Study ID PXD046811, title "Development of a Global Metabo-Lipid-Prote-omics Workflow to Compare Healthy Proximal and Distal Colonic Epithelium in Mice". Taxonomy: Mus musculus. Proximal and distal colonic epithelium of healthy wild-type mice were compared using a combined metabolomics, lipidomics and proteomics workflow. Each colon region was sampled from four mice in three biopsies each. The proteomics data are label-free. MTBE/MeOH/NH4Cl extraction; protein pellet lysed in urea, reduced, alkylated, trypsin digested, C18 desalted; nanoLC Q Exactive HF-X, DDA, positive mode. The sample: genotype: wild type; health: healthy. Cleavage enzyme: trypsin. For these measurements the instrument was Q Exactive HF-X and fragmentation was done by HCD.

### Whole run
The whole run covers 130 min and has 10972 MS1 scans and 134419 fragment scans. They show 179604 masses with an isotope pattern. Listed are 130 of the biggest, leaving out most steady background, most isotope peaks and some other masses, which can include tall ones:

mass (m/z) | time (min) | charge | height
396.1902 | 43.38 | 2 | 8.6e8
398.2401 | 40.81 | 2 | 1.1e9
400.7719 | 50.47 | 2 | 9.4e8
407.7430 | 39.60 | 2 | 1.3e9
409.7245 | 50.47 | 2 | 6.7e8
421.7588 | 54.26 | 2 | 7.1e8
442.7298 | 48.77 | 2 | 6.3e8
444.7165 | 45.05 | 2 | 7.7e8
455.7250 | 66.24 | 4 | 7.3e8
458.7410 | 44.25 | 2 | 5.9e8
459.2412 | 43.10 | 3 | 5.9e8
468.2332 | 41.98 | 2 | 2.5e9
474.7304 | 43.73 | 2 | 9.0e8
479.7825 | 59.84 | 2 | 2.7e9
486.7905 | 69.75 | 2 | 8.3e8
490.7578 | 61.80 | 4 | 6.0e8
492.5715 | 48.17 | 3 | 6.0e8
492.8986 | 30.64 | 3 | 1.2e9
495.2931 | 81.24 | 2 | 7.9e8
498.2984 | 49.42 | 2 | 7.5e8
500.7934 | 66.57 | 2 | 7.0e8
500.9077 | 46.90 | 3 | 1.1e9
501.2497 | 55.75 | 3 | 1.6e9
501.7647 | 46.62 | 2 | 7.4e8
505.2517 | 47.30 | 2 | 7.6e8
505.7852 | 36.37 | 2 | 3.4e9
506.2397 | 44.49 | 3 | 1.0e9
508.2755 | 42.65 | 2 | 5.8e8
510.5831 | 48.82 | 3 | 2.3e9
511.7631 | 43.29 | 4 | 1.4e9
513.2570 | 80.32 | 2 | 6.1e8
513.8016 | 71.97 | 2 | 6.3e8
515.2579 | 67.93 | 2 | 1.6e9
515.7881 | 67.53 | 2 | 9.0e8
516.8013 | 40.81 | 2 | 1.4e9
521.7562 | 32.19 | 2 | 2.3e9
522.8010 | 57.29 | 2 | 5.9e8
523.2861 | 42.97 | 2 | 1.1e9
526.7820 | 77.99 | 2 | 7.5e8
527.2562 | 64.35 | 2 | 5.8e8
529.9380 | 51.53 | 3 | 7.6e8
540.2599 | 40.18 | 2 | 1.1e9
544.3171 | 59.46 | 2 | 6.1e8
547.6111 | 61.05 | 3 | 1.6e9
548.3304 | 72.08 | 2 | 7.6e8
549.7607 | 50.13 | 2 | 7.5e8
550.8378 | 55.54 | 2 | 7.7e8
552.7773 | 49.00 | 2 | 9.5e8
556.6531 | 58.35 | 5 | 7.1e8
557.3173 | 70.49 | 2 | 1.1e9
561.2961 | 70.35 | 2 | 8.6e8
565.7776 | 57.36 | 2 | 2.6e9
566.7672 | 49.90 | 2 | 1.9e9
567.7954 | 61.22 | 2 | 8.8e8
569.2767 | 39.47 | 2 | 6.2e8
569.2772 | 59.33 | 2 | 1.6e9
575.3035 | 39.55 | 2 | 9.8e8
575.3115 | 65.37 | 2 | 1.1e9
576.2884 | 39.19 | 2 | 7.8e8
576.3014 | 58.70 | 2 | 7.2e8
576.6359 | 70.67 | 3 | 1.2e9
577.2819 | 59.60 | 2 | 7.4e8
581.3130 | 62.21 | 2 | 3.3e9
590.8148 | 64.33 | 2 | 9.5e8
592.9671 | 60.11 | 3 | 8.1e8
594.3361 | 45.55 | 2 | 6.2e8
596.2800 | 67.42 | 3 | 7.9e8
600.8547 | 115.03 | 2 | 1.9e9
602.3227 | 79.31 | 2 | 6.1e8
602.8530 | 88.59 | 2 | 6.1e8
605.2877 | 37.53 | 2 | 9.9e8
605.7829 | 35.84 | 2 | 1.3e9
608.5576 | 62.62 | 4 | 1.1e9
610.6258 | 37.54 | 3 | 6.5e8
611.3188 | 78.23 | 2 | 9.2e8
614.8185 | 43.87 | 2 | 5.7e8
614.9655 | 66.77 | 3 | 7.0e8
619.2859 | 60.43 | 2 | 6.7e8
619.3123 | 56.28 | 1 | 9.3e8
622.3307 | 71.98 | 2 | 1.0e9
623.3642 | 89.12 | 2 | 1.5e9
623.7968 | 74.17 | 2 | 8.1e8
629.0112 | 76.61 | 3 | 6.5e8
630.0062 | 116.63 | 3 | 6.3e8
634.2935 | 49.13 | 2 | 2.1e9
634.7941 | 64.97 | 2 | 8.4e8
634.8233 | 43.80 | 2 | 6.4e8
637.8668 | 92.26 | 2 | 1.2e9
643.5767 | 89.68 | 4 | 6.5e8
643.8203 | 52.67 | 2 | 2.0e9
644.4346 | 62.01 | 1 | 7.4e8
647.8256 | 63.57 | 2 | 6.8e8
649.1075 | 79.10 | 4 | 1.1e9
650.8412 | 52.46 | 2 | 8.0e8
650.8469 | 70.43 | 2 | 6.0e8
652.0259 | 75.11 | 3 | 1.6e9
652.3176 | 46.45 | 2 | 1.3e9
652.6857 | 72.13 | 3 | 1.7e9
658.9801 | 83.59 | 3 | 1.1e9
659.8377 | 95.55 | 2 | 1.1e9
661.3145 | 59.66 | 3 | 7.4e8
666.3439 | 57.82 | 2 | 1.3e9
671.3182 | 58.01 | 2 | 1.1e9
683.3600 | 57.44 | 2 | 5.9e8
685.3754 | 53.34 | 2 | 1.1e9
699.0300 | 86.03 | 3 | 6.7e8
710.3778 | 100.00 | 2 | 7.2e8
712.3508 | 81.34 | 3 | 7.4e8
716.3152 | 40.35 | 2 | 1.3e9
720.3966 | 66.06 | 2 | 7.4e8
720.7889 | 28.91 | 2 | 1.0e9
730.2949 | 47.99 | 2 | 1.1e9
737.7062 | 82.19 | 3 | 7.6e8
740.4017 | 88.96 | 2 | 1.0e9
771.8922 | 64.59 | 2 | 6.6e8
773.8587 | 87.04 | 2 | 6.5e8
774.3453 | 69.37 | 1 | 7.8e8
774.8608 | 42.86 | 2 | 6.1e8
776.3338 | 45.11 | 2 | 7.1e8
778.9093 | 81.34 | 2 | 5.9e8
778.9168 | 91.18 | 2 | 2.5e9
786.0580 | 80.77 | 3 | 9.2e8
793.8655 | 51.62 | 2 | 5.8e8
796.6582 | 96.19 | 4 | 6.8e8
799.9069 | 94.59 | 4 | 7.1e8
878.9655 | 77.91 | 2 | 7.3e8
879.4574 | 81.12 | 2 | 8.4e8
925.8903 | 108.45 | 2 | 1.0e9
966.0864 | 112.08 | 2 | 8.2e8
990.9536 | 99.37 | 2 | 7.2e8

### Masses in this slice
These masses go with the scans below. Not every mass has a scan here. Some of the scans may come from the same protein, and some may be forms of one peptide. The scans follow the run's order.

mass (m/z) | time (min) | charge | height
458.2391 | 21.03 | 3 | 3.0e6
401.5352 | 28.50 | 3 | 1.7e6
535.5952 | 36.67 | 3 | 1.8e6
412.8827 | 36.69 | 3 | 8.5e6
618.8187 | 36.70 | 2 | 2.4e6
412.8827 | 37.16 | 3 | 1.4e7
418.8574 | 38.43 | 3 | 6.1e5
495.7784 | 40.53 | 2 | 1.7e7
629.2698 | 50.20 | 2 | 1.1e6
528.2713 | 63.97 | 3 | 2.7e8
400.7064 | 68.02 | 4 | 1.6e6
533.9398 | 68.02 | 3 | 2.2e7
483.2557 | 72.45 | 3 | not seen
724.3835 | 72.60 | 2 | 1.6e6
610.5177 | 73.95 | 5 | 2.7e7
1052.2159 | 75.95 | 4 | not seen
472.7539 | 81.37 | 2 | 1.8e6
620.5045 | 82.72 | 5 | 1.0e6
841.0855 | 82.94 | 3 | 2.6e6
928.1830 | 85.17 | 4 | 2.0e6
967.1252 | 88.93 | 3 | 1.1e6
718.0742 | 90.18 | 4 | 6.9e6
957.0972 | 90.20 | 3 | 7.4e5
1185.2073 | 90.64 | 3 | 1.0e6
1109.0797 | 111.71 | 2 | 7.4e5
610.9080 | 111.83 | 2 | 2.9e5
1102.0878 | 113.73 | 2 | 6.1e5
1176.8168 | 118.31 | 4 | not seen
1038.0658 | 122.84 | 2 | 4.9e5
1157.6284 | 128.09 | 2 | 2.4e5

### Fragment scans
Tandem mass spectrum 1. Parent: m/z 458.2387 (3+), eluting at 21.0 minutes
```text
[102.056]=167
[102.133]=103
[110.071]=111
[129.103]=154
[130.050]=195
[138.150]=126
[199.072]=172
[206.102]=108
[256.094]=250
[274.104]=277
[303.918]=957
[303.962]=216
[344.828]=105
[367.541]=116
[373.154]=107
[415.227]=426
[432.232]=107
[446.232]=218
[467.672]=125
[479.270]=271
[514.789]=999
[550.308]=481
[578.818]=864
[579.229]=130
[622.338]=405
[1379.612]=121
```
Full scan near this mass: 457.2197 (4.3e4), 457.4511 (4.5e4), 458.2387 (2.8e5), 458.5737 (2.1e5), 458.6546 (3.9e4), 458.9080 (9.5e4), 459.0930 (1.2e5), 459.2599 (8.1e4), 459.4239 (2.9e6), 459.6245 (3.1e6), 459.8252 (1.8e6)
Putative IDs: no peptide assigned

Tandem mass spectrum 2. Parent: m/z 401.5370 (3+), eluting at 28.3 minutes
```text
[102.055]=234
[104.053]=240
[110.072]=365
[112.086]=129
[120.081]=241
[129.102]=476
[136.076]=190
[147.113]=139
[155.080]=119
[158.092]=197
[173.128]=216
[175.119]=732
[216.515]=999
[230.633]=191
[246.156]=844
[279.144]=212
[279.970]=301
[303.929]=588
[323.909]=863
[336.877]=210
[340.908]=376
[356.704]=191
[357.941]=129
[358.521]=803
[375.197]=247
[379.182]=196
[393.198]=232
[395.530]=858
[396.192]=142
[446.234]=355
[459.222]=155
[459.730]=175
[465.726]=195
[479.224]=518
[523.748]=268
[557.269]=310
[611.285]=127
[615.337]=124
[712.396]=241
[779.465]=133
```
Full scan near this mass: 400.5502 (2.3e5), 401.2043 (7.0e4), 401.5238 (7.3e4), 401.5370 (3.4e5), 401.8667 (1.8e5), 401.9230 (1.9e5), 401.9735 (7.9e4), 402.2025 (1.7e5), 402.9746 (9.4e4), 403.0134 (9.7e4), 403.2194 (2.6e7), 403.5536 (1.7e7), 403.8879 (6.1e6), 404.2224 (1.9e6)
Putative IDs: unidentified

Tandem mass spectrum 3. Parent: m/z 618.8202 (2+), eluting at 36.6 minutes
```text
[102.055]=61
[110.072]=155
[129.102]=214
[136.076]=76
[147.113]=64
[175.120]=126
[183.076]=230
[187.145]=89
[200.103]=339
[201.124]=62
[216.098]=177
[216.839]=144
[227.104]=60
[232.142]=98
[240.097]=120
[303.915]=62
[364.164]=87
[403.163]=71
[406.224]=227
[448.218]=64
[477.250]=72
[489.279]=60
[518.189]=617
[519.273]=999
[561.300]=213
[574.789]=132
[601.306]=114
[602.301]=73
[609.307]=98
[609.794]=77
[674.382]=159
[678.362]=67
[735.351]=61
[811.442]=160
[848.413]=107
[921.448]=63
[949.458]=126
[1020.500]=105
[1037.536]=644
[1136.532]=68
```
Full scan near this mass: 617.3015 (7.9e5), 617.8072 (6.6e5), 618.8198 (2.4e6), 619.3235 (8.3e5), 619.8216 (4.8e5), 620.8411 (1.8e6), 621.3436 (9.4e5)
Putative IDs:
1. AQPEHIISEGR, probability 0.99
Peak identities:
- 102.055: Imm-E
- 110.072: Imm-H
- 175.120: y1
- 183.076: b2-NH3
- 200.103: b2
- 201.124: int(IS)
- 227.104: int(PE)
- 232.142: y2
- 364.164: int(PEH)
- 406.224: y7^2
- 448.218: y4
- 477.250: int(PEHI)
- 519.273: y9^2
- 561.300: y5
- 574.789: y10-NH3^2
- 674.382: y6
- 811.442: y7
- 1020.500: y9-NH3
- 1037.536: y9

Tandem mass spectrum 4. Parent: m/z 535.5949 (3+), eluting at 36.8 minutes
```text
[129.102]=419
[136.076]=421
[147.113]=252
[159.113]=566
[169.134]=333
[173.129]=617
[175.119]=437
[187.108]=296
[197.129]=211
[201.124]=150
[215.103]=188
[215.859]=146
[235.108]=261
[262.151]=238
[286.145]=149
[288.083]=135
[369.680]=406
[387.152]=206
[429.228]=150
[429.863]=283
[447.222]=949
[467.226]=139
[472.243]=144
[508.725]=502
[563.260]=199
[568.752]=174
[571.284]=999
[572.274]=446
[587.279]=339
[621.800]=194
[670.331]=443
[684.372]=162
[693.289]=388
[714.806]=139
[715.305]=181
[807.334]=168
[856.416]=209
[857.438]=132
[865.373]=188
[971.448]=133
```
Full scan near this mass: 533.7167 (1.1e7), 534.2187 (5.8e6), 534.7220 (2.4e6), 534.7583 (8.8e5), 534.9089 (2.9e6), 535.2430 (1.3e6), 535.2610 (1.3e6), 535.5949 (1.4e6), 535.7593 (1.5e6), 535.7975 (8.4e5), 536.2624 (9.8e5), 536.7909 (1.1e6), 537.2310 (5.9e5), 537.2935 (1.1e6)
Putative IDs: not identified
Seems to contain ions of: VDGDLPPDSR [z=2] - y1 175.119, b2 215.103, y2 262.151, b4 387.152, y5 571.284, y6 684.372, y8 856.416, y9 971.448

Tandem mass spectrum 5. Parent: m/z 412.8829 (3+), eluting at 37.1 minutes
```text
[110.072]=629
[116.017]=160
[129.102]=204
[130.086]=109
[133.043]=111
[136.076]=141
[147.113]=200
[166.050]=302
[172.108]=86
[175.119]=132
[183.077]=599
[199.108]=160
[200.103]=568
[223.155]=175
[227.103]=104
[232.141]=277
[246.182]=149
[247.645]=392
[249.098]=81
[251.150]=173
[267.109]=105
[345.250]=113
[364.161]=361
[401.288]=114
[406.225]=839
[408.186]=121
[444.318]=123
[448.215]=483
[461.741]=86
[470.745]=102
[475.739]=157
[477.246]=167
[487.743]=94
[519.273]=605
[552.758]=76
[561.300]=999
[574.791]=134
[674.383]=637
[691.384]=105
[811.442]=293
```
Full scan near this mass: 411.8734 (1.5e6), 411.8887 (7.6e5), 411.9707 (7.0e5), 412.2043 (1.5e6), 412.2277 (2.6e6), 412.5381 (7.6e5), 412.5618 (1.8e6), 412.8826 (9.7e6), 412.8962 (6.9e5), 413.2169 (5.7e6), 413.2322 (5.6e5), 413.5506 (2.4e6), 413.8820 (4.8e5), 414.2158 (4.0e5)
Same neutral mass as scan 3, in a different charge state and at about the same time. Recurring here: that scan's y1, y2, y4, y5, y6, y7, y7^2 and y9^2.
Putative IDs:
1. AQPEHIISEGR, probability 0.99
Peak identities:
- 110.072: Imm-H
- 172.108: a2
- 175.119: y1
- 183.077: b2-NH3
- 199.108: int(PE-CO)
- 200.103: b2
- 223.155: int(HI-CO)
- 227.103: int(PE)
- 232.141: y2
- 249.098: int(EH-H2O)
- 251.150: int(HI)
- 267.109: int(EH)
- 364.161: int(PEH)
- 406.225: y7^2
- 408.186: b4-H2O
- 448.215: y4
- 461.741: y8-H2O^2
- 470.745: y8^2
- 477.246: int(PEHI)
- 519.273: y9^2
- 561.300: y5
- 574.791: y10-NH3^2
- 674.383: y6
- 811.442: y7

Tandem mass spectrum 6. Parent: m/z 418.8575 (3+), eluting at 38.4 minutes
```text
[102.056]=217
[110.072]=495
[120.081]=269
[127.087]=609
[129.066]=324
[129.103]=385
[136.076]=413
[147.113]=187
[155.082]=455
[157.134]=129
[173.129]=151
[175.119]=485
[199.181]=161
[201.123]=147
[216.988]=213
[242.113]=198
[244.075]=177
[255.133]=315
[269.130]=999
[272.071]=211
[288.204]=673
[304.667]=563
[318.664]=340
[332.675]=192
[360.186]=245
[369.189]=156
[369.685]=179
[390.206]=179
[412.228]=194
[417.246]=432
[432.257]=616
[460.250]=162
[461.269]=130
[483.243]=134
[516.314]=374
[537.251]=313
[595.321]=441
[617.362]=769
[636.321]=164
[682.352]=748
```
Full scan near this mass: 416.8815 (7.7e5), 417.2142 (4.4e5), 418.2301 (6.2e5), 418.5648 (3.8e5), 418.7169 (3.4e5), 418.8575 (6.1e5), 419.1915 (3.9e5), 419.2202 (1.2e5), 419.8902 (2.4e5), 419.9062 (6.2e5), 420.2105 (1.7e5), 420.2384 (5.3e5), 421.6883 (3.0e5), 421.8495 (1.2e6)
Putative IDs:
1. GASC[Carbamidomethyl]SVGVM[Oxidation]SQR, probability 0.90
Peak identities:
- 129.066: b2
- 175.119: y1
- 269.130: y4^2
- 318.664: y5^2
- 390.206: y3
- 537.251: y4
- 636.321: y5

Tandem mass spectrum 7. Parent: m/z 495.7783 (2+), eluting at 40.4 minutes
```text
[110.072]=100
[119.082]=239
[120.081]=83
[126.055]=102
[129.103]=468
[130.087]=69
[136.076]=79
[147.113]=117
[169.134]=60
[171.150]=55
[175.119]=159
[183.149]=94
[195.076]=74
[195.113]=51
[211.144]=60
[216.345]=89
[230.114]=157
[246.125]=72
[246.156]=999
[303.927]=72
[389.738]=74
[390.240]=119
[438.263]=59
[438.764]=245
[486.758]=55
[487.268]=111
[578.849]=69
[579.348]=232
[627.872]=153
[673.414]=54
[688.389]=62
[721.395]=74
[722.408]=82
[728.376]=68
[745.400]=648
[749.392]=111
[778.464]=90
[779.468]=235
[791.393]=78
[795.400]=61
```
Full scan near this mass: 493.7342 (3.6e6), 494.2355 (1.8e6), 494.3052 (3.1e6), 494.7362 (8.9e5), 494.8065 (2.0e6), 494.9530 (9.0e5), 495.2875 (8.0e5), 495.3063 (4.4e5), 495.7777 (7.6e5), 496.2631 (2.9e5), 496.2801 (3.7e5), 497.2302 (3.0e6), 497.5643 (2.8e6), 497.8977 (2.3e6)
Putative IDs:
1. RFQVVDAR, probability 0.90
Peak identities:
- 120.081: Imm-F
- 175.119: y1
- 246.156: y2
- 487.268: precursor-NH3^2
- 728.376: b6-NH3
- 745.400: b6

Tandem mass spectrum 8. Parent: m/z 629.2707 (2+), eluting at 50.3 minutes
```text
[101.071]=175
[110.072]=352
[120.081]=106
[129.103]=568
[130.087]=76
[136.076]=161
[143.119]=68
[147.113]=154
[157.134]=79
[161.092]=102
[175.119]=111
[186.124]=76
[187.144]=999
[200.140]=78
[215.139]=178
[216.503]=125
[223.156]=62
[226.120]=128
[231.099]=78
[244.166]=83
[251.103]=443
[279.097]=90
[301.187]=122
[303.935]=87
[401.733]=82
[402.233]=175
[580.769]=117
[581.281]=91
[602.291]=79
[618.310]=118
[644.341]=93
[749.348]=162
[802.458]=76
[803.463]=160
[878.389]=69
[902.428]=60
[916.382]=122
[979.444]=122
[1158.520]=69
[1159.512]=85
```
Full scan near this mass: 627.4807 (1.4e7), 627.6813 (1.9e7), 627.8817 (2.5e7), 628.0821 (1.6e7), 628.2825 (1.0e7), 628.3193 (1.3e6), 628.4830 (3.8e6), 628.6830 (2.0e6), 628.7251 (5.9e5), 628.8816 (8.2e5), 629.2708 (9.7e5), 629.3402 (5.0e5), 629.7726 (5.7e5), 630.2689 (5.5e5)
Putative IDs:
1. DYTEMN[Deamidated]DLQK, probability 0.75
2. DYTEMNDLQ[Deamidated]K, probability 0.20
The site of the modification is ambiguous.
Peak identities, taking the likeliest candidate:
- 101.071: Imm-Q
- 129.103: y1-H2O
- 130.087: y1-NH3
- 136.076: Imm-Y
- 147.113: y1
- 251.103: a2
- 279.097: b2
- 618.310: y5
- 749.348: y6
- 878.389: y7
- 979.444: y8

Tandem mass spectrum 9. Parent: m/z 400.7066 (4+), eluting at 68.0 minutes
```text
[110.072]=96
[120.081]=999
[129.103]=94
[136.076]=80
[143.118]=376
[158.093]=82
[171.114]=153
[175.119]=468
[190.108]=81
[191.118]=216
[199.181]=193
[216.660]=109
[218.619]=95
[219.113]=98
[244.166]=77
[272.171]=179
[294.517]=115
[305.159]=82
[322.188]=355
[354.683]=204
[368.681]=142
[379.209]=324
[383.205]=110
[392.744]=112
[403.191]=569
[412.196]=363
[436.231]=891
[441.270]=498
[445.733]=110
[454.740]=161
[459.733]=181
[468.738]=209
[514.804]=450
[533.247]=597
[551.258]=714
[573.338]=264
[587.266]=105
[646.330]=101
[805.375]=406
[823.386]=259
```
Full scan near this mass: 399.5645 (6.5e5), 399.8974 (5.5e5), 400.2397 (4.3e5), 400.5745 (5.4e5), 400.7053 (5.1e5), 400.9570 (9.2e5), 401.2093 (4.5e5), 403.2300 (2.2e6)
Putative IDs:
1. AFGHHSVSLLDGGFR, probability 0.99
Peak identities:
- 110.072: Imm-H
- 120.081: Imm-F
- 158.093: y1-NH3
- 175.119: y1
- 190.108: y3^2
- 191.118: a2
- 218.619: y4^2
- 219.113: b2
- 305.159: y2-NH3
- 322.188: y2
- 368.681: b7^2
- 379.209: y3
- 403.191: b8-H2O^2
- 412.196: b8^2
- 436.231: y4
- 459.733: b9-H2O^2
- 468.738: b9^2
- 533.247: y5-H2O
- 551.258: y5
- 646.330: y6-H2O
- 805.375: b8-H2O
- 823.386: b8

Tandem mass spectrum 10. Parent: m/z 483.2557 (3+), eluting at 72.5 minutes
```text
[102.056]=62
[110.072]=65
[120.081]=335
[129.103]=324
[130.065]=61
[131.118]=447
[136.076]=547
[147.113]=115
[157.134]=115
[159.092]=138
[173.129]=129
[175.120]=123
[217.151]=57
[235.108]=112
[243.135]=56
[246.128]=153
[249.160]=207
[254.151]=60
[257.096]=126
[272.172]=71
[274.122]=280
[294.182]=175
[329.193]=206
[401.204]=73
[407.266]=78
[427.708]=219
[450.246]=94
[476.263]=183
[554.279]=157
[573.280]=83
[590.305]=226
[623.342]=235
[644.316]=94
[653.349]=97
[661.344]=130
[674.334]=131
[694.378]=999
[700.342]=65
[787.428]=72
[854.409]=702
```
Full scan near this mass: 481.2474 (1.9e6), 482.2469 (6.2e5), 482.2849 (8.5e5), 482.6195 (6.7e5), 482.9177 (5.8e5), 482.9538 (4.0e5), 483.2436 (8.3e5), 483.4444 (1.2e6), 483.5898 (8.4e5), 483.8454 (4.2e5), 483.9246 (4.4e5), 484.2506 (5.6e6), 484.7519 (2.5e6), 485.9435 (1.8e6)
Putative IDs:
1. SKLESELANFGPR, probability 0.99
Peak identities:
- 102.056: Imm-E
- 120.081: Imm-F
- 175.120: y1
- 272.172: y2
- 329.193: y3
- 401.204: int(SELA)
- 476.263: y4
- 573.280: y5-NH3
- 590.305: y5
- 644.316: y6-NH3
- 661.344: y6
- 674.334: b6
- 787.428: b7
Further peaks fit a co-eluting peptide: LC[Carbamidomethyl]ASELFK [z=2] - y1 147.113, b2 274.122, y2 294.182, y3 407.266, y5 623.342, y6 694.378, y7 854.409

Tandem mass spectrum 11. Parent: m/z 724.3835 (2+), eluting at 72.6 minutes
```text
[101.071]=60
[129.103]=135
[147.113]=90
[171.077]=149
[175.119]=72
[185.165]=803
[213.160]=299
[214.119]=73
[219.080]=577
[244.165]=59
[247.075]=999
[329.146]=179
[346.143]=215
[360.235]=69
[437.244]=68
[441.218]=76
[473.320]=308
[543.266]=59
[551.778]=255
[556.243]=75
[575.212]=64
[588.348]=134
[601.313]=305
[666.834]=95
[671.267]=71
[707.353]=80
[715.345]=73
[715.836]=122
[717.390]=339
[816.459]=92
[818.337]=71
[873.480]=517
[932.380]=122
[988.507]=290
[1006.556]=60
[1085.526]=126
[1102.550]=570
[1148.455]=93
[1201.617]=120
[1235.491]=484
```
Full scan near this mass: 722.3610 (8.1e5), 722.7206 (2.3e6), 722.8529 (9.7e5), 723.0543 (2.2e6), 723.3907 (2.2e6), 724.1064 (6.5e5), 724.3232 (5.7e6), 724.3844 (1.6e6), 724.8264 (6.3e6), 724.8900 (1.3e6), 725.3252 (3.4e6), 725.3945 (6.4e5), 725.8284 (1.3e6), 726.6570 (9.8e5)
Putative IDs:
1. SKLESELANFGPR, probability 0.45
2. KSLESELANFGPR, probability 0.10
The peaks leave doubt about the order of one residue pair.
Peak identities, taking the likeliest candidate:
- 175.119: y1
- 551.778: b10-NH3^2
- 1102.550: b10-NH3
Further peaks fit a co-eluting peptide: LVSSENFDDYMK [z=2] - y1 147.113, b2 213.160, y3 441.218, y4 556.243, y5 671.267, y6 818.337, y7 932.380, y9 1148.455, y10 1235.491

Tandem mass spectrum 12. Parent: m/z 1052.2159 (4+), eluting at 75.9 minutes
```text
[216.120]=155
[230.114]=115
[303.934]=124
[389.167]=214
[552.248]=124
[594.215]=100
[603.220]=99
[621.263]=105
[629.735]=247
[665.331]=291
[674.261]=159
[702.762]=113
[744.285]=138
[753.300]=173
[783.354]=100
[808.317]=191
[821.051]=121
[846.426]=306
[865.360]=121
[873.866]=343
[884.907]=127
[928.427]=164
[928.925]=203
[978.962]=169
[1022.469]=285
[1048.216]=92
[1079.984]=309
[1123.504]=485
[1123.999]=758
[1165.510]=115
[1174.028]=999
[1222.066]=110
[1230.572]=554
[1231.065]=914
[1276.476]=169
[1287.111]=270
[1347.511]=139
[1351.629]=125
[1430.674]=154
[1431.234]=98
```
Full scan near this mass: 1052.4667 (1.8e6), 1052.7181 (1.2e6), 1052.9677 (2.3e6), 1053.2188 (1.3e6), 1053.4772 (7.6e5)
Putative IDs:
1. YGSGQQC[Carbamidomethyl]C[Carbamidomethyl]YTAAGTQLLTSDSTSGSTPDRGHDWGAPPYR, probability 0.90
Peak identities:
- 230.114: int(TQ)
- 621.263: b6
- 846.426: y7
- 884.907: y16^2
- 928.427: y17^2
- 928.925: y17^2 isotope
- 978.962: y18^2
- 1022.469: y19^2
- 1079.984: y20^2
- 1123.504: y21^2
- 1123.999: y21^2 isotope
- 1165.510: y22-NH3^2
- 1174.028: y22^2
- 1222.066: y23-NH3^2
- 1230.572: y23^2
- 1231.065: y23^2 isotope
- 1276.476: b11
- 1287.111: y24^2
- 1347.511: b12

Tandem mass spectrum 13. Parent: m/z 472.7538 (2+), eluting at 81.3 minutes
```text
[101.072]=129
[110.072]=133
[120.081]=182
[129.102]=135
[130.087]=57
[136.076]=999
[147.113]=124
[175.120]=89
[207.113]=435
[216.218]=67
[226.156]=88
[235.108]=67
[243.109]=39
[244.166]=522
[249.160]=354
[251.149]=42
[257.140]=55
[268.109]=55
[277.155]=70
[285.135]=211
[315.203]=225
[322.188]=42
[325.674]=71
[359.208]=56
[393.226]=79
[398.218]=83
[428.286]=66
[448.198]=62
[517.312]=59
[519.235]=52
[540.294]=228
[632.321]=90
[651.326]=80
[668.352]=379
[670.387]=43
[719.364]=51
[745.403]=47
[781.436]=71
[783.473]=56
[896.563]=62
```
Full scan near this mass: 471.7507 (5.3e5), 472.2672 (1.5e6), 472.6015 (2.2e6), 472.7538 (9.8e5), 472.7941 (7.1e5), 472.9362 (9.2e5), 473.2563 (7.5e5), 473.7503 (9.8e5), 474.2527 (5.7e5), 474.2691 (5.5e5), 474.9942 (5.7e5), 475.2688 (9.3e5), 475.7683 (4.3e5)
Putative IDs:
1. YLQFAFR, probability 0.99
Peak identities:
- 101.072: Imm-Q
- 120.081: Imm-F
- 136.076: Imm-Y
- 175.120: y1
- 249.160: a2
- 277.155: b2
- 322.188: y2
- 393.226: y3
- 540.294: y4
- 651.326: y5-NH3
- 668.352: y5
- 781.436: y6
Further peaks fit a co-eluting peptide: AYFHLLNQIAPK [z=3] - y1 147.113, b2 235.108, y2 244.166, y3 315.203, y4 428.286, b4 519.235, b5 632.321, y6 670.387, b6 745.403, y7 783.473, y8 896.563

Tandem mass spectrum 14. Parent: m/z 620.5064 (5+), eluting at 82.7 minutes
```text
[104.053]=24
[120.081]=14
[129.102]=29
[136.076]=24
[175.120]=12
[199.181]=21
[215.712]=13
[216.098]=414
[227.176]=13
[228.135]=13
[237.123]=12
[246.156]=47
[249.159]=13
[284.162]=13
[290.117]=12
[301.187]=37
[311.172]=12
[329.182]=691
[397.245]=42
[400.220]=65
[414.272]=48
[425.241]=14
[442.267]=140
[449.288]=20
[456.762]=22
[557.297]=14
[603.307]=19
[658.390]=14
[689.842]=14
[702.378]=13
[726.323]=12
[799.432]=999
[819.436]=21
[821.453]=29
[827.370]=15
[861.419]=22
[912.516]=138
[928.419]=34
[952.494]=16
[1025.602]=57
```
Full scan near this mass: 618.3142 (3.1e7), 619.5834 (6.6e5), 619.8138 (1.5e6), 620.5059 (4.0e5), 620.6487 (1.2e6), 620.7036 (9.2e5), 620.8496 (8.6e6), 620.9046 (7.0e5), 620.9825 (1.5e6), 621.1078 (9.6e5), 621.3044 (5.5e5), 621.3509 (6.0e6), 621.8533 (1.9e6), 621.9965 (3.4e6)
Putative IDs:
1. AKELDPTNMTYITNQAAVHFEKGDYNK, probability 0.60
Peak identities:
- 104.053: Imm-M
- 120.081: Imm-F
- 129.102: y1-H2O
- 136.076: Imm-Y
- 301.187: a3
- 311.172: b3-H2O
- 329.182: b3
- 414.272: a4
- 425.241: b4-NH3
- 442.267: b4
- 557.297: b5
- 689.842: y12^2
- 861.419: y15^2
Further peaks fit a co-eluting peptide: HLVVPGDTITTDTGFMR [z=3] - y1 175.120, b4 449.288, y6 726.323, b8 819.436, y7 827.370, y8 928.419

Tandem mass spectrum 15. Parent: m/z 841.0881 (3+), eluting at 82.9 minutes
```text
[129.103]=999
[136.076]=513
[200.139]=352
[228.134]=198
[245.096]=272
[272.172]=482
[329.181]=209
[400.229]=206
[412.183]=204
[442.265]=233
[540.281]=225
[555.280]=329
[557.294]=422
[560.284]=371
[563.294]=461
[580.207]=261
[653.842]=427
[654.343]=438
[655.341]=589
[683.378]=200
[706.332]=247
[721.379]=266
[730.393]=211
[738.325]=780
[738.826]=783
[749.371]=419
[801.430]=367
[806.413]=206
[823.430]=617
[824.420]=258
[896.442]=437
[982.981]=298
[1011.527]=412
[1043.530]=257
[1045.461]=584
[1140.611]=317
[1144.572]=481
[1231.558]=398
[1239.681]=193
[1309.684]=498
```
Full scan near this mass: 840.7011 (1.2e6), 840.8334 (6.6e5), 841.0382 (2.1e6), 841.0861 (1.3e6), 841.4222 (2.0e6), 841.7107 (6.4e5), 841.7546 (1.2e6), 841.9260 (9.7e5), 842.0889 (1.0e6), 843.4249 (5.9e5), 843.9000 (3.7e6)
Putative IDs:
1. AKELDPTNMTYITNQAAVHFEK, probability 0.90
Peak identities:
- 129.103: y1-H2O
- 136.076: Imm-Y
- 200.139: b2
- 329.181: b3
- 442.265: b4
- 557.294: b5
- 560.284: y4
- 654.343: b6
- 730.393: y6
- 801.430: y7
- 896.442: b16^2
- 982.981: y17^2
- 1043.530: y9
- 1144.572: y10

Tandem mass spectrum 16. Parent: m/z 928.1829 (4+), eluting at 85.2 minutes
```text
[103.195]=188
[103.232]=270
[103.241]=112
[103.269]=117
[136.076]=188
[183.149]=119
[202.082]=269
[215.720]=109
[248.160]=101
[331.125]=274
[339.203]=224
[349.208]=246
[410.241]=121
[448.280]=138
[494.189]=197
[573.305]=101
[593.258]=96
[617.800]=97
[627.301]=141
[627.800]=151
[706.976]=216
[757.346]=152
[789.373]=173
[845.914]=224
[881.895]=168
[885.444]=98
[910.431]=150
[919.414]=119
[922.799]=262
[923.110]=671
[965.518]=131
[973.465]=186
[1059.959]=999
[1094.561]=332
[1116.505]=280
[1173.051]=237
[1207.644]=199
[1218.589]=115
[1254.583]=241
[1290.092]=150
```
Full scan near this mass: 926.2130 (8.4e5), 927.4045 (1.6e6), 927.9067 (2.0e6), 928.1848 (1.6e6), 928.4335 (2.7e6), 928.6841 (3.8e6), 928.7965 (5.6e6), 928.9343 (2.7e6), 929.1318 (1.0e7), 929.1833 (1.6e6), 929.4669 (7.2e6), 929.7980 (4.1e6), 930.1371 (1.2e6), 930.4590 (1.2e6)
Putative IDs:
1. NSEYVAEPIQAYIIPSGDAHQSEYIAPC[Carbamidomethyl]DC[Carbamidomethyl]RR, probability 0.90
Peak identities:
- 136.076: Imm-Y
- 202.082: b2
- 331.125: b3
- 339.203: int(PIQ)
- 410.241: int(PIQA)
- 494.189: b4
- 573.305: int(PIQAY)
- 593.258: b5
- 706.976: y18^3
- 881.895: y14^2
- 1059.959: y18^2
- 1116.505: y19^2
- 1173.051: y20^2
- 1254.583: y21^2
- 1290.092: y22^2
Further peaks fit a co-eluting peptide: NREELDKYWSQQIEESTTVVTTK [z=3] - y2 248.160, y3 349.208, y4 448.280, b6 757.346, b7 885.444, y9 965.518, y10 1094.561, y11 1207.644

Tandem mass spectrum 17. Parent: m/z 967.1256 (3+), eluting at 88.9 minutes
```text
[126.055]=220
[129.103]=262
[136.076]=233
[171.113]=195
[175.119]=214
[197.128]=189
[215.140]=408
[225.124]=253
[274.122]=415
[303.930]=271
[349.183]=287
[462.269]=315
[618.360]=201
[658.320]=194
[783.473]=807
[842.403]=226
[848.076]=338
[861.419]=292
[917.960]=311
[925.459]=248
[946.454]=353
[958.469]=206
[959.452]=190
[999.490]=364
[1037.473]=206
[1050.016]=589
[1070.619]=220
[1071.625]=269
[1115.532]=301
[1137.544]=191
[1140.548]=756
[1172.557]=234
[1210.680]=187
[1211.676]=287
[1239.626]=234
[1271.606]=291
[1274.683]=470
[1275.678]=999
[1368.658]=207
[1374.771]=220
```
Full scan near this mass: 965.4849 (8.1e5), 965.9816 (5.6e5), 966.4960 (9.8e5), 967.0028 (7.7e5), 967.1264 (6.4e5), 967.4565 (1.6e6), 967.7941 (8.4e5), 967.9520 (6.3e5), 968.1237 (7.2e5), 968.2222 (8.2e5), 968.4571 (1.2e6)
Putative IDs:
1. ELDPTNMTYITNQAAVHFEKGDYNK, probability 0.90
Peak identities:
- 129.103: y1-H2O
- 136.076: Imm-Y
- 215.140: a2
- 225.124: b2-H2O
- 848.076: y22^3
- 861.419: y15^2
- 917.960: y16^2
- 999.490: y17^2
- 1050.016: y18^2
- 1115.532: y19^2
- 1137.544: y9
- 1172.557: y20^2
- 1271.606: y22^2

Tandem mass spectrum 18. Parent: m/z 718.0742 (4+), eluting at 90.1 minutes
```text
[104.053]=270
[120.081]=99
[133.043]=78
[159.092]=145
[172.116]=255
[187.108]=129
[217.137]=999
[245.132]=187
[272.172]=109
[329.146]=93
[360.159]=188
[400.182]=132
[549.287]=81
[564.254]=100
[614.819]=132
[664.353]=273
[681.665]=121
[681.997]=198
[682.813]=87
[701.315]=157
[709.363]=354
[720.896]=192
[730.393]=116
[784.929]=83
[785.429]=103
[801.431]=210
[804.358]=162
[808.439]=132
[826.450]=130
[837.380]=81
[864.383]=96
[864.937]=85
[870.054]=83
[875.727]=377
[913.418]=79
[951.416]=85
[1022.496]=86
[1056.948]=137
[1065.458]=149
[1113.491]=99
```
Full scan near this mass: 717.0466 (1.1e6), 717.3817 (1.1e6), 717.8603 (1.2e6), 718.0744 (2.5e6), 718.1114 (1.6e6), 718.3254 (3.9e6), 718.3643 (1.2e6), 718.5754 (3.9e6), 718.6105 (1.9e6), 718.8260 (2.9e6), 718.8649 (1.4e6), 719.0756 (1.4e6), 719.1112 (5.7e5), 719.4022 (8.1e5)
Putative IDs:
1. MIDVNALTDKEC[Carbamidomethyl]DWLNSYHQTC[Carbamidomethyl]R, probability 0.99
Peak identities:
- 104.053: Imm-M
- 133.043: Imm-C(cam)
- 159.092: Imm-W
- 217.137: a2
- 245.132: b2
- 329.146: int(DVN)
- 360.159: b3
- 400.182: int(DVNA)
- 564.254: y4
- 682.813: y10^2
- 701.315: y5
- 804.358: y19^3
- 837.380: y20^3
- 864.383: y6
- 875.727: y21^3
- 913.418: y22^3
- 951.416: y7
- 1056.948: y16^2
- 1065.458: y8
- 1113.491: y17^2

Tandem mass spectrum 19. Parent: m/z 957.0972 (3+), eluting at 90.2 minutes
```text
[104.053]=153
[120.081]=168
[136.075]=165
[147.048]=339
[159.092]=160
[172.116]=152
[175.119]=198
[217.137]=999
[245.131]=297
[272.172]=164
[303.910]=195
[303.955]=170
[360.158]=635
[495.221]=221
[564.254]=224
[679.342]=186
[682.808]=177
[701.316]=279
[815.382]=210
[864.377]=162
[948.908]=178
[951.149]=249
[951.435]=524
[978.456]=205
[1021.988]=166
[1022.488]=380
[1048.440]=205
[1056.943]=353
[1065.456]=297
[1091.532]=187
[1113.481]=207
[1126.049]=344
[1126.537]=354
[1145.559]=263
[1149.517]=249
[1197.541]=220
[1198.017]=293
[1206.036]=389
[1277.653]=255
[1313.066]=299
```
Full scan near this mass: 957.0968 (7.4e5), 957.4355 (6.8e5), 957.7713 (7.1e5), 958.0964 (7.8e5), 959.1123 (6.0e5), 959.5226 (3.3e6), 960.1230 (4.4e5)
Same neutral mass as scan 18, at another charge and at about the same time. The peaks in common include scan 18's b3, y4, y5, y6, y8, y10^2, y16^2 and y17^2.
Putative IDs:
1. MIDVNALTDKEC[Carbamidomethyl]DWLNSYHQTC[Carbamidomethyl]R, probability 0.99
Peak identities:
- 104.053: Imm-M
- 136.075: Imm-Y
- 159.092: Imm-W
- 175.119: y1
- 217.137: a2
- 245.131: b2
- 360.158: b3
- 564.254: y4
- 682.808: y10^2
- 701.316: y5
- 864.377: y6
- 948.908: y14^2
- 951.435: precursor-NH3^3
- 1048.440: y8-NH3
- 1056.943: y16^2
- 1065.456: y8
- 1113.481: y17^2
- 1206.036: y19^2
- 1313.066: y21^2

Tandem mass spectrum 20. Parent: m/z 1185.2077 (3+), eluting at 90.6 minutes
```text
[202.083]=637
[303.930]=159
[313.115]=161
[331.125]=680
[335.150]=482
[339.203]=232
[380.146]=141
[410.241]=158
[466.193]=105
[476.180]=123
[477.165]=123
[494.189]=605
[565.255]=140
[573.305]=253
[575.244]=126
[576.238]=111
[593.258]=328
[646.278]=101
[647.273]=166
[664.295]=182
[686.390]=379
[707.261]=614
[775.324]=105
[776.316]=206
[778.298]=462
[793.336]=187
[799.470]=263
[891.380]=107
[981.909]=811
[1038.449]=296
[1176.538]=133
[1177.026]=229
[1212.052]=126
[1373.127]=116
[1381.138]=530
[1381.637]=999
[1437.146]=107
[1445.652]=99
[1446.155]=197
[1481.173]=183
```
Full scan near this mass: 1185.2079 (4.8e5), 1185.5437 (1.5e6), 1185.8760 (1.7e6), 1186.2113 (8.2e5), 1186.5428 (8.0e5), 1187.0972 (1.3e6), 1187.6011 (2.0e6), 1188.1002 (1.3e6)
Compared with scan 16, this peptide measures about 156.10 Da lighter. Recurring here: scan 16's b2, b3, b4 and b5. Shifted by that mass, divided by the ion's charge: scan 16's y18^2 to 981.909 (y17^2 here), y19^2 to 1038.449 (y18^2 here), y22^2 to 1212.052 (y21^2 here).
Putative IDs:
1. NSEYVAEPIQAYIIPSGDAHQSEYIAPC[Carbamidomethyl]DC[Carbamidomethyl]R, probability 0.90
Peak identities:
- 202.083: b2
- 313.115: b3-H2O
- 331.125: b3
- 335.150: y2
- 339.203: int(PIQ)
- 380.146: int(SEY)
- 410.241: int(PIQA)
- 466.193: a4
- 476.180: b4-H2O
- 477.165: b4-NH3
- 494.189: b4
- 573.305: int(PIQAY)
- 575.244: b5-H2O
- 593.258: b5
- 646.278: b6-H2O
- 647.273: b6-NH3
- 664.295: b6
- 686.390: int(PIQAYI)
- 707.261: y5
- 775.324: b7-H2O
- 776.316: b7-NH3
- 778.298: y6
- 793.336: b7
- 891.380: y7
- 981.909: y17^2
- 1038.449: y18^2
- 1212.052: y21^2
- 1381.138: y24^2
- 1381.637: y24^2 isotope
- 1437.146: y25-NH3^2
- 1445.652: y25^2
- 1446.155: y25^2 isotope
- 1481.173: y26^2

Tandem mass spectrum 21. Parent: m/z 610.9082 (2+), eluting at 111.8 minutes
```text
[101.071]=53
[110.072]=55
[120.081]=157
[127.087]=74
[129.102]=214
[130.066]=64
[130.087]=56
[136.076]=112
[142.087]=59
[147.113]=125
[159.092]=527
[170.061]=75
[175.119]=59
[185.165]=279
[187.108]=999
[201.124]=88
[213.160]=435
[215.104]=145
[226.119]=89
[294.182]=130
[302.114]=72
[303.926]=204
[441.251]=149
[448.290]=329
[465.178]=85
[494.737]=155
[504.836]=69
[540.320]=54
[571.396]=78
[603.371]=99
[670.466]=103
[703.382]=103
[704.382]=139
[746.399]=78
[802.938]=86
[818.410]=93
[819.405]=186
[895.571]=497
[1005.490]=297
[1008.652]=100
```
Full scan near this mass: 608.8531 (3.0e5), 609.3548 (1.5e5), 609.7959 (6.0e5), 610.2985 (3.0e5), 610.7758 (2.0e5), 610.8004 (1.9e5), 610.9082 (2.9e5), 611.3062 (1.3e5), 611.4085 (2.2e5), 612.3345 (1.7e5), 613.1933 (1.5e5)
Putative IDs:
1. VILPQVLLGLR, probability 0.99
Peak identities:
- 101.071: Imm-Q
- 175.119: y1
- 185.165: a2
- 213.160: b2
- 448.290: y8^2
- 504.836: y9^2
- 571.396: y5
- 670.466: y6
- 895.571: y8
- 1008.652: y9
Further peaks fit a co-eluting peptide: DVWDYVFFK [z=2] - y1 147.113, b2 215.104, y2 294.182, y3 441.251, y4 540.320, y5 703.382, y6 818.410

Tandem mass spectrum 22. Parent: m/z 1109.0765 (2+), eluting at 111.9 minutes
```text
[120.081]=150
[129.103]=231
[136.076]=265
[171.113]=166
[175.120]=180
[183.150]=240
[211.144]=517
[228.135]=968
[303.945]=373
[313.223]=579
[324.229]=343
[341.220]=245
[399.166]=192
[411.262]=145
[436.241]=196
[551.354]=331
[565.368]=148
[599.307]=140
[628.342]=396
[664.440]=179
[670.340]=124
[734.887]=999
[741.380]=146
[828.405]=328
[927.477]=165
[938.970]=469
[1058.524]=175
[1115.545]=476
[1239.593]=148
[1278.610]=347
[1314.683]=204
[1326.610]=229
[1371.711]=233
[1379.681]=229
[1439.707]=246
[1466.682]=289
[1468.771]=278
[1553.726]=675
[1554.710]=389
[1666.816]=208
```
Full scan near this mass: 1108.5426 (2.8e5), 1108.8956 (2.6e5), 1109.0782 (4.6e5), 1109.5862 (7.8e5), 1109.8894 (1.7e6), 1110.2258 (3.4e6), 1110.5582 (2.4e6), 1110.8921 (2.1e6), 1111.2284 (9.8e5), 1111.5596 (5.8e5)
Putative IDs:
1. VAGLPLISSTYGMVSAAYTSTK, probability 0.99
Peak identities:
- 129.103: y1-H2O
- 136.076: Imm-Y
- 171.113: b2
- 183.150: int(LP-CO)
- 211.144: int(LP)
- 228.135: b3
- 313.223: a4
- 324.229: int(LPL)
- 341.220: b4
- 411.262: int(PLIS)
- 436.241: y4
- 551.354: b6
- 599.307: y5
- 664.440: b7
- 670.340: y6
- 741.380: y7
- 828.405: y8
- 927.477: y9
- 938.970: y18^2
- 1058.524: y10
- 1115.545: y11
- 1278.610: y12
- 1371.711: b14-H2O
- 1466.682: y14
- 1553.726: y15
- 1666.816: y16

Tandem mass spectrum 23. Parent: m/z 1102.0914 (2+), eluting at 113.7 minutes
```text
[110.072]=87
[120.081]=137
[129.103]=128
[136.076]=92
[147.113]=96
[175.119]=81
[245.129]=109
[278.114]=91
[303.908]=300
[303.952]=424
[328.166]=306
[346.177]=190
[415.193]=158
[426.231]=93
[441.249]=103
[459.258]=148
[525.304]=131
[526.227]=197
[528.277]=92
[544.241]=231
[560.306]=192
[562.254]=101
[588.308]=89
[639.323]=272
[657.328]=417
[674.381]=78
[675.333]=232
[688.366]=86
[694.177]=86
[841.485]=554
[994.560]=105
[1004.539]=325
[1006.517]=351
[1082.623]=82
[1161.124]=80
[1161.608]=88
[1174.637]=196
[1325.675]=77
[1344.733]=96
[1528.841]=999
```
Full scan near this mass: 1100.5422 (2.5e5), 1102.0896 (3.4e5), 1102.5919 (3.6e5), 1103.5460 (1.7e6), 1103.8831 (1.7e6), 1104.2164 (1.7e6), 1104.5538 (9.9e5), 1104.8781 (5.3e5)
Putative IDs:
1. ESPFTLPSGLAVYPAILQDGK, probability 0.90
Peak identities:
- 120.081: Imm-F
- 129.103: y1-H2O
- 136.076: Imm-Y
- 147.113: y1
- 245.129: int(PF)
- 328.166: int(PFT-H2O)
- 346.177: int(PFT)
- 426.231: int(PSGLA)
- 459.258: int(PFTL)
- 525.304: int(PSGLAV)
- 544.241: b5-H2O
- 560.306: y5
- 562.254: b5
- 657.328: b6-H2O
- 675.333: b6
- 841.485: y8
- 1004.539: y9
- 1174.637: y11
- 1344.733: y13
- 1528.841: y15

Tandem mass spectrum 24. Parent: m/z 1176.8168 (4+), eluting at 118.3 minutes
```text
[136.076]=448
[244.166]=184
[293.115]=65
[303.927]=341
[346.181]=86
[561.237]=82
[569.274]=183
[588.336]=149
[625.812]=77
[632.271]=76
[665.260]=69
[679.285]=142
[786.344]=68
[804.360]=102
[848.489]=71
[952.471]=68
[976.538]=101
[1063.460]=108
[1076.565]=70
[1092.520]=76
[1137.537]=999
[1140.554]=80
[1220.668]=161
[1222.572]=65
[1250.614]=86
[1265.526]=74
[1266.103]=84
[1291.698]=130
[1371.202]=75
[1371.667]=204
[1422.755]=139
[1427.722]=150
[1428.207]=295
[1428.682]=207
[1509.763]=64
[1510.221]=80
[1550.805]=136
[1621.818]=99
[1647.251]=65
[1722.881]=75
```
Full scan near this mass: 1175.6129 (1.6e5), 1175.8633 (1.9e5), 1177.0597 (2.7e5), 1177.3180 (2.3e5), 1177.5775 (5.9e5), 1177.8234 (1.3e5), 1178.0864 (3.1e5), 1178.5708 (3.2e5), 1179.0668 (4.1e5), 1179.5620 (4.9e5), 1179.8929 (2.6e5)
Putative IDs:
1. FKESIQTLGYVDDFYQVHC[Carbamidomethyl]ISPLLYESGYIPFTISMDNGR at M+1, probability 0.45
2. FKESIQ[Deamidated]TLGYVDDFYQVHC[Carbamidomethyl]ISPLLYESGYIPFTISMDNGR, probability 0.05
The 1 Da shift has two readings: isotope or deamidation.
Peak identities, taking the likeliest candidate:
- 136.076: Imm-Y
- 346.181: y3
- 569.274: y10^2
- 625.812: y11^2
- 679.285: y6
- 1137.537: y10
- 1222.572: b20^2
- 1250.614: y11
- 1266.103: b21^2
- 1427.722: b24^2

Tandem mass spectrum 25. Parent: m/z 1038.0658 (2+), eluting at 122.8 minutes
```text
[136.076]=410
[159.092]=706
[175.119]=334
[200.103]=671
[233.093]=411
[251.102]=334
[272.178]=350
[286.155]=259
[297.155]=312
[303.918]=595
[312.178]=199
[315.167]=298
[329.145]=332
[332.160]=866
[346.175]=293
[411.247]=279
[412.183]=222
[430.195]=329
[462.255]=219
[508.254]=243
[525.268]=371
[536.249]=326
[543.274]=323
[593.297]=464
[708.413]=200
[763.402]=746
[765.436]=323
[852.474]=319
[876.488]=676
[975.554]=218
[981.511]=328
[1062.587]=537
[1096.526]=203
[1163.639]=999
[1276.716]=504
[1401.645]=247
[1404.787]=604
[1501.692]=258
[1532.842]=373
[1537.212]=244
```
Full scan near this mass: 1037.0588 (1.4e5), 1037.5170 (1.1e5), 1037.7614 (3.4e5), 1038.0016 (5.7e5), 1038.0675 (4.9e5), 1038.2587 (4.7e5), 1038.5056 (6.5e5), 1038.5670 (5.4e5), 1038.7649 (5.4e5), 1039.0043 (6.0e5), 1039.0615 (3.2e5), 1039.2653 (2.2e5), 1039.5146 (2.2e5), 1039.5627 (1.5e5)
Putative IDs:
1. AQETLQQLTSVLGLMESVK, probability 0.90
Peak identities:
- 200.103: b2
- 329.145: b3
- 412.183: b4-H2O
- 430.195: b4
- 462.255: y4
- 525.268: b5-H2O
- 543.274: b5
- 593.297: y5
- 763.402: y7
- 876.488: y8
- 975.554: y9
- 1062.587: y10
- 1163.639: y11
- 1276.716: y12
- 1404.787: y13
- 1532.842: y14

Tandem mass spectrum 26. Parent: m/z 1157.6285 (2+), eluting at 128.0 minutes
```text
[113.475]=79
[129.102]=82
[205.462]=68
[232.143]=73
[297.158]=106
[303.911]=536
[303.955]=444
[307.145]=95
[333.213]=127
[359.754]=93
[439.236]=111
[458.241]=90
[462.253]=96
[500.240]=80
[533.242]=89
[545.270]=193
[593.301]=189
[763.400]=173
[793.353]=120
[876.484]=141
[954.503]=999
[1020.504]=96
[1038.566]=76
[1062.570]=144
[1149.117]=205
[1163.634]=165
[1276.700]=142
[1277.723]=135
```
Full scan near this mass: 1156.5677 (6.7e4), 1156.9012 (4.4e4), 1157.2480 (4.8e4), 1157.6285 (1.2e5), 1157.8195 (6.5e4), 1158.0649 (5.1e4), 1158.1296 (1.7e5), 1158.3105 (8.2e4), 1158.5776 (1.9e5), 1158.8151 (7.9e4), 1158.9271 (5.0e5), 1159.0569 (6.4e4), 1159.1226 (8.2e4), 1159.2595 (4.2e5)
Compared with scan 25, this peptide measures about 239.13 Da heavier. Shared peaks include scan 25's y4, y5, y7, y8, y10, y11 and y12. Moved by the same mass: that scan's b2 to 439.236 (b4 here).
Putative IDs:
1. [Gln->pyro-Glu]-QKAQETLQQLTSVLGLMESVK, probability 0.90
Peak identities:
- 129.102: y1-H2O
- 333.213: y3
- 439.236: b4
- 462.253: y4
- 593.301: y5
- 763.400: y7
- 876.484: y8
- 1020.504: b9-H2O
- 1062.570: y10
- 1149.117: precursor-NH3^2
- 1163.634: y11
- 1276.700: y12

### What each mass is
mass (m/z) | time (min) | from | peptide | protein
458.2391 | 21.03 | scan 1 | not assigned | -
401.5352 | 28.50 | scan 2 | not assigned | -
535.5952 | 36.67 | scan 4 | not assigned | -
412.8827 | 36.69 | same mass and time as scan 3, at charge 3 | AQPEHIISEGR | Mpst
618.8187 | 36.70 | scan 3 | AQPEHIISEGR | Mpst
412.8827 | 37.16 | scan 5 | AQPEHIISEGR | Mpst
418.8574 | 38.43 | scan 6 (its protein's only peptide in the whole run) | GASC[Carbamidomethyl]SVGVM[Oxidation]SQR | Cdc23 (rests on one peptide)
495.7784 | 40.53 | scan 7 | RFQVVDAR | Mpst
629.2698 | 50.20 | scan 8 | DYTEMN[Deamidated]DLQK (site uncertain) | Gpx1
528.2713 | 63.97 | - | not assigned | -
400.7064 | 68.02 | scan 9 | AFGHHSVSLLDGGFR | Mpst
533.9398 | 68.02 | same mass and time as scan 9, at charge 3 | AFGHHSVSLLDGGFR | Mpst
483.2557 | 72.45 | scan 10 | SKLESELANFGPR | Smc1a
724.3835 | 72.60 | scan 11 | SKLESELANFGPR (only a guess) | Smc1a, if the peptide is right
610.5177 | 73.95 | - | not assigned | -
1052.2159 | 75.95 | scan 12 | YGSGQQC[Carbamidomethyl]C[Carbamidomethyl]YTAAGTQLLTSDSTSGSTPDRGHDWGAPPYR | Susd2
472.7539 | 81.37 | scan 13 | YLQFAFR | Tbc1d22a
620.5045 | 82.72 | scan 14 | AKELDPTNMTYITNQAAVHFEKGDYNK (uncertain) | Stip1, if the peptide is right
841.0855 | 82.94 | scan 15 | AKELDPTNMTYITNQAAVHFEK | Stip1
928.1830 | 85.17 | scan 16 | NSEYVAEPIQAYIIPSGDAHQSEYIAPC[Carbamidomethyl]DC[Carbamidomethyl]RR | Xpnpep1
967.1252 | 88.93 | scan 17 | ELDPTNMTYITNQAAVHFEKGDYNK | Stip1
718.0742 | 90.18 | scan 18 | MIDVNALTDKEC[Carbamidomethyl]DWLNSYHQTC[Carbamidomethyl]R | Xpnpep1
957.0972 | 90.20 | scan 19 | MIDVNALTDKEC[Carbamidomethyl]DWLNSYHQTC[Carbamidomethyl]R | Xpnpep1
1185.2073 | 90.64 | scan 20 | NSEYVAEPIQAYIIPSGDAHQSEYIAPC[Carbamidomethyl]DC[Carbamidomethyl]R | Xpnpep1
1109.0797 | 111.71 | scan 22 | VAGLPLISSTYGMVSAAYTSTK | Plin3
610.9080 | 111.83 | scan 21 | VILPQVLLGLR | Scyl3
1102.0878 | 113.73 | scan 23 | ESPFTLPSGLAVYPAILQDGK | Scyl3
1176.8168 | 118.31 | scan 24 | FKESIQTLGYVDDFYQVHC[Carbamidomethyl]ISPLLYESGYIPFTISMDNGR at M+1 (only a guess) | Susd2, if the peptide is right
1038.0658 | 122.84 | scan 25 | AQETLQQLTSVLGLMESVK | Plin3
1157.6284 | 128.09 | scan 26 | [Gln->pyro-Glu]-QKAQETLQQLTSVLGLMESVK | Plin3

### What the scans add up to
- Scans 3, 5, 7 and 9: 3 peptides of 3-mercaptopyruvate sulfurtransferase (Mpst, Q99J99). These scans cover residues 119-133, 177-184 and 283-293 of its 297 residues.
- Scans 15 and 17: 2 peptides of Stress-induced-phosphoprotein 1 (Stip1, Q60864). These scans cover residues 251-277 of its 543 residues. Scan 14 may belong here too.
- Scans 16, 18, 19 and 20: 3 peptides of Xaa-Pro aminopeptidase 1 (Xpnpep1, Q6P1B1). These scans cover residues 19-50 and 571-593 of its 623 residues.
- Scans 21 and 23: 2 peptides of Protein-associating with the carboxyl-terminal domain of ezrin (Scyl3, Q9DBQ7). These scans cover residues 15-35 and 376-386 of its 735 residues.
- Scans 22, 25 and 26: 3 peptides of Perilipin-3 (Plin3, Q9DBG5). These scans cover residues 29-50 and 267-287 of its 437 residues.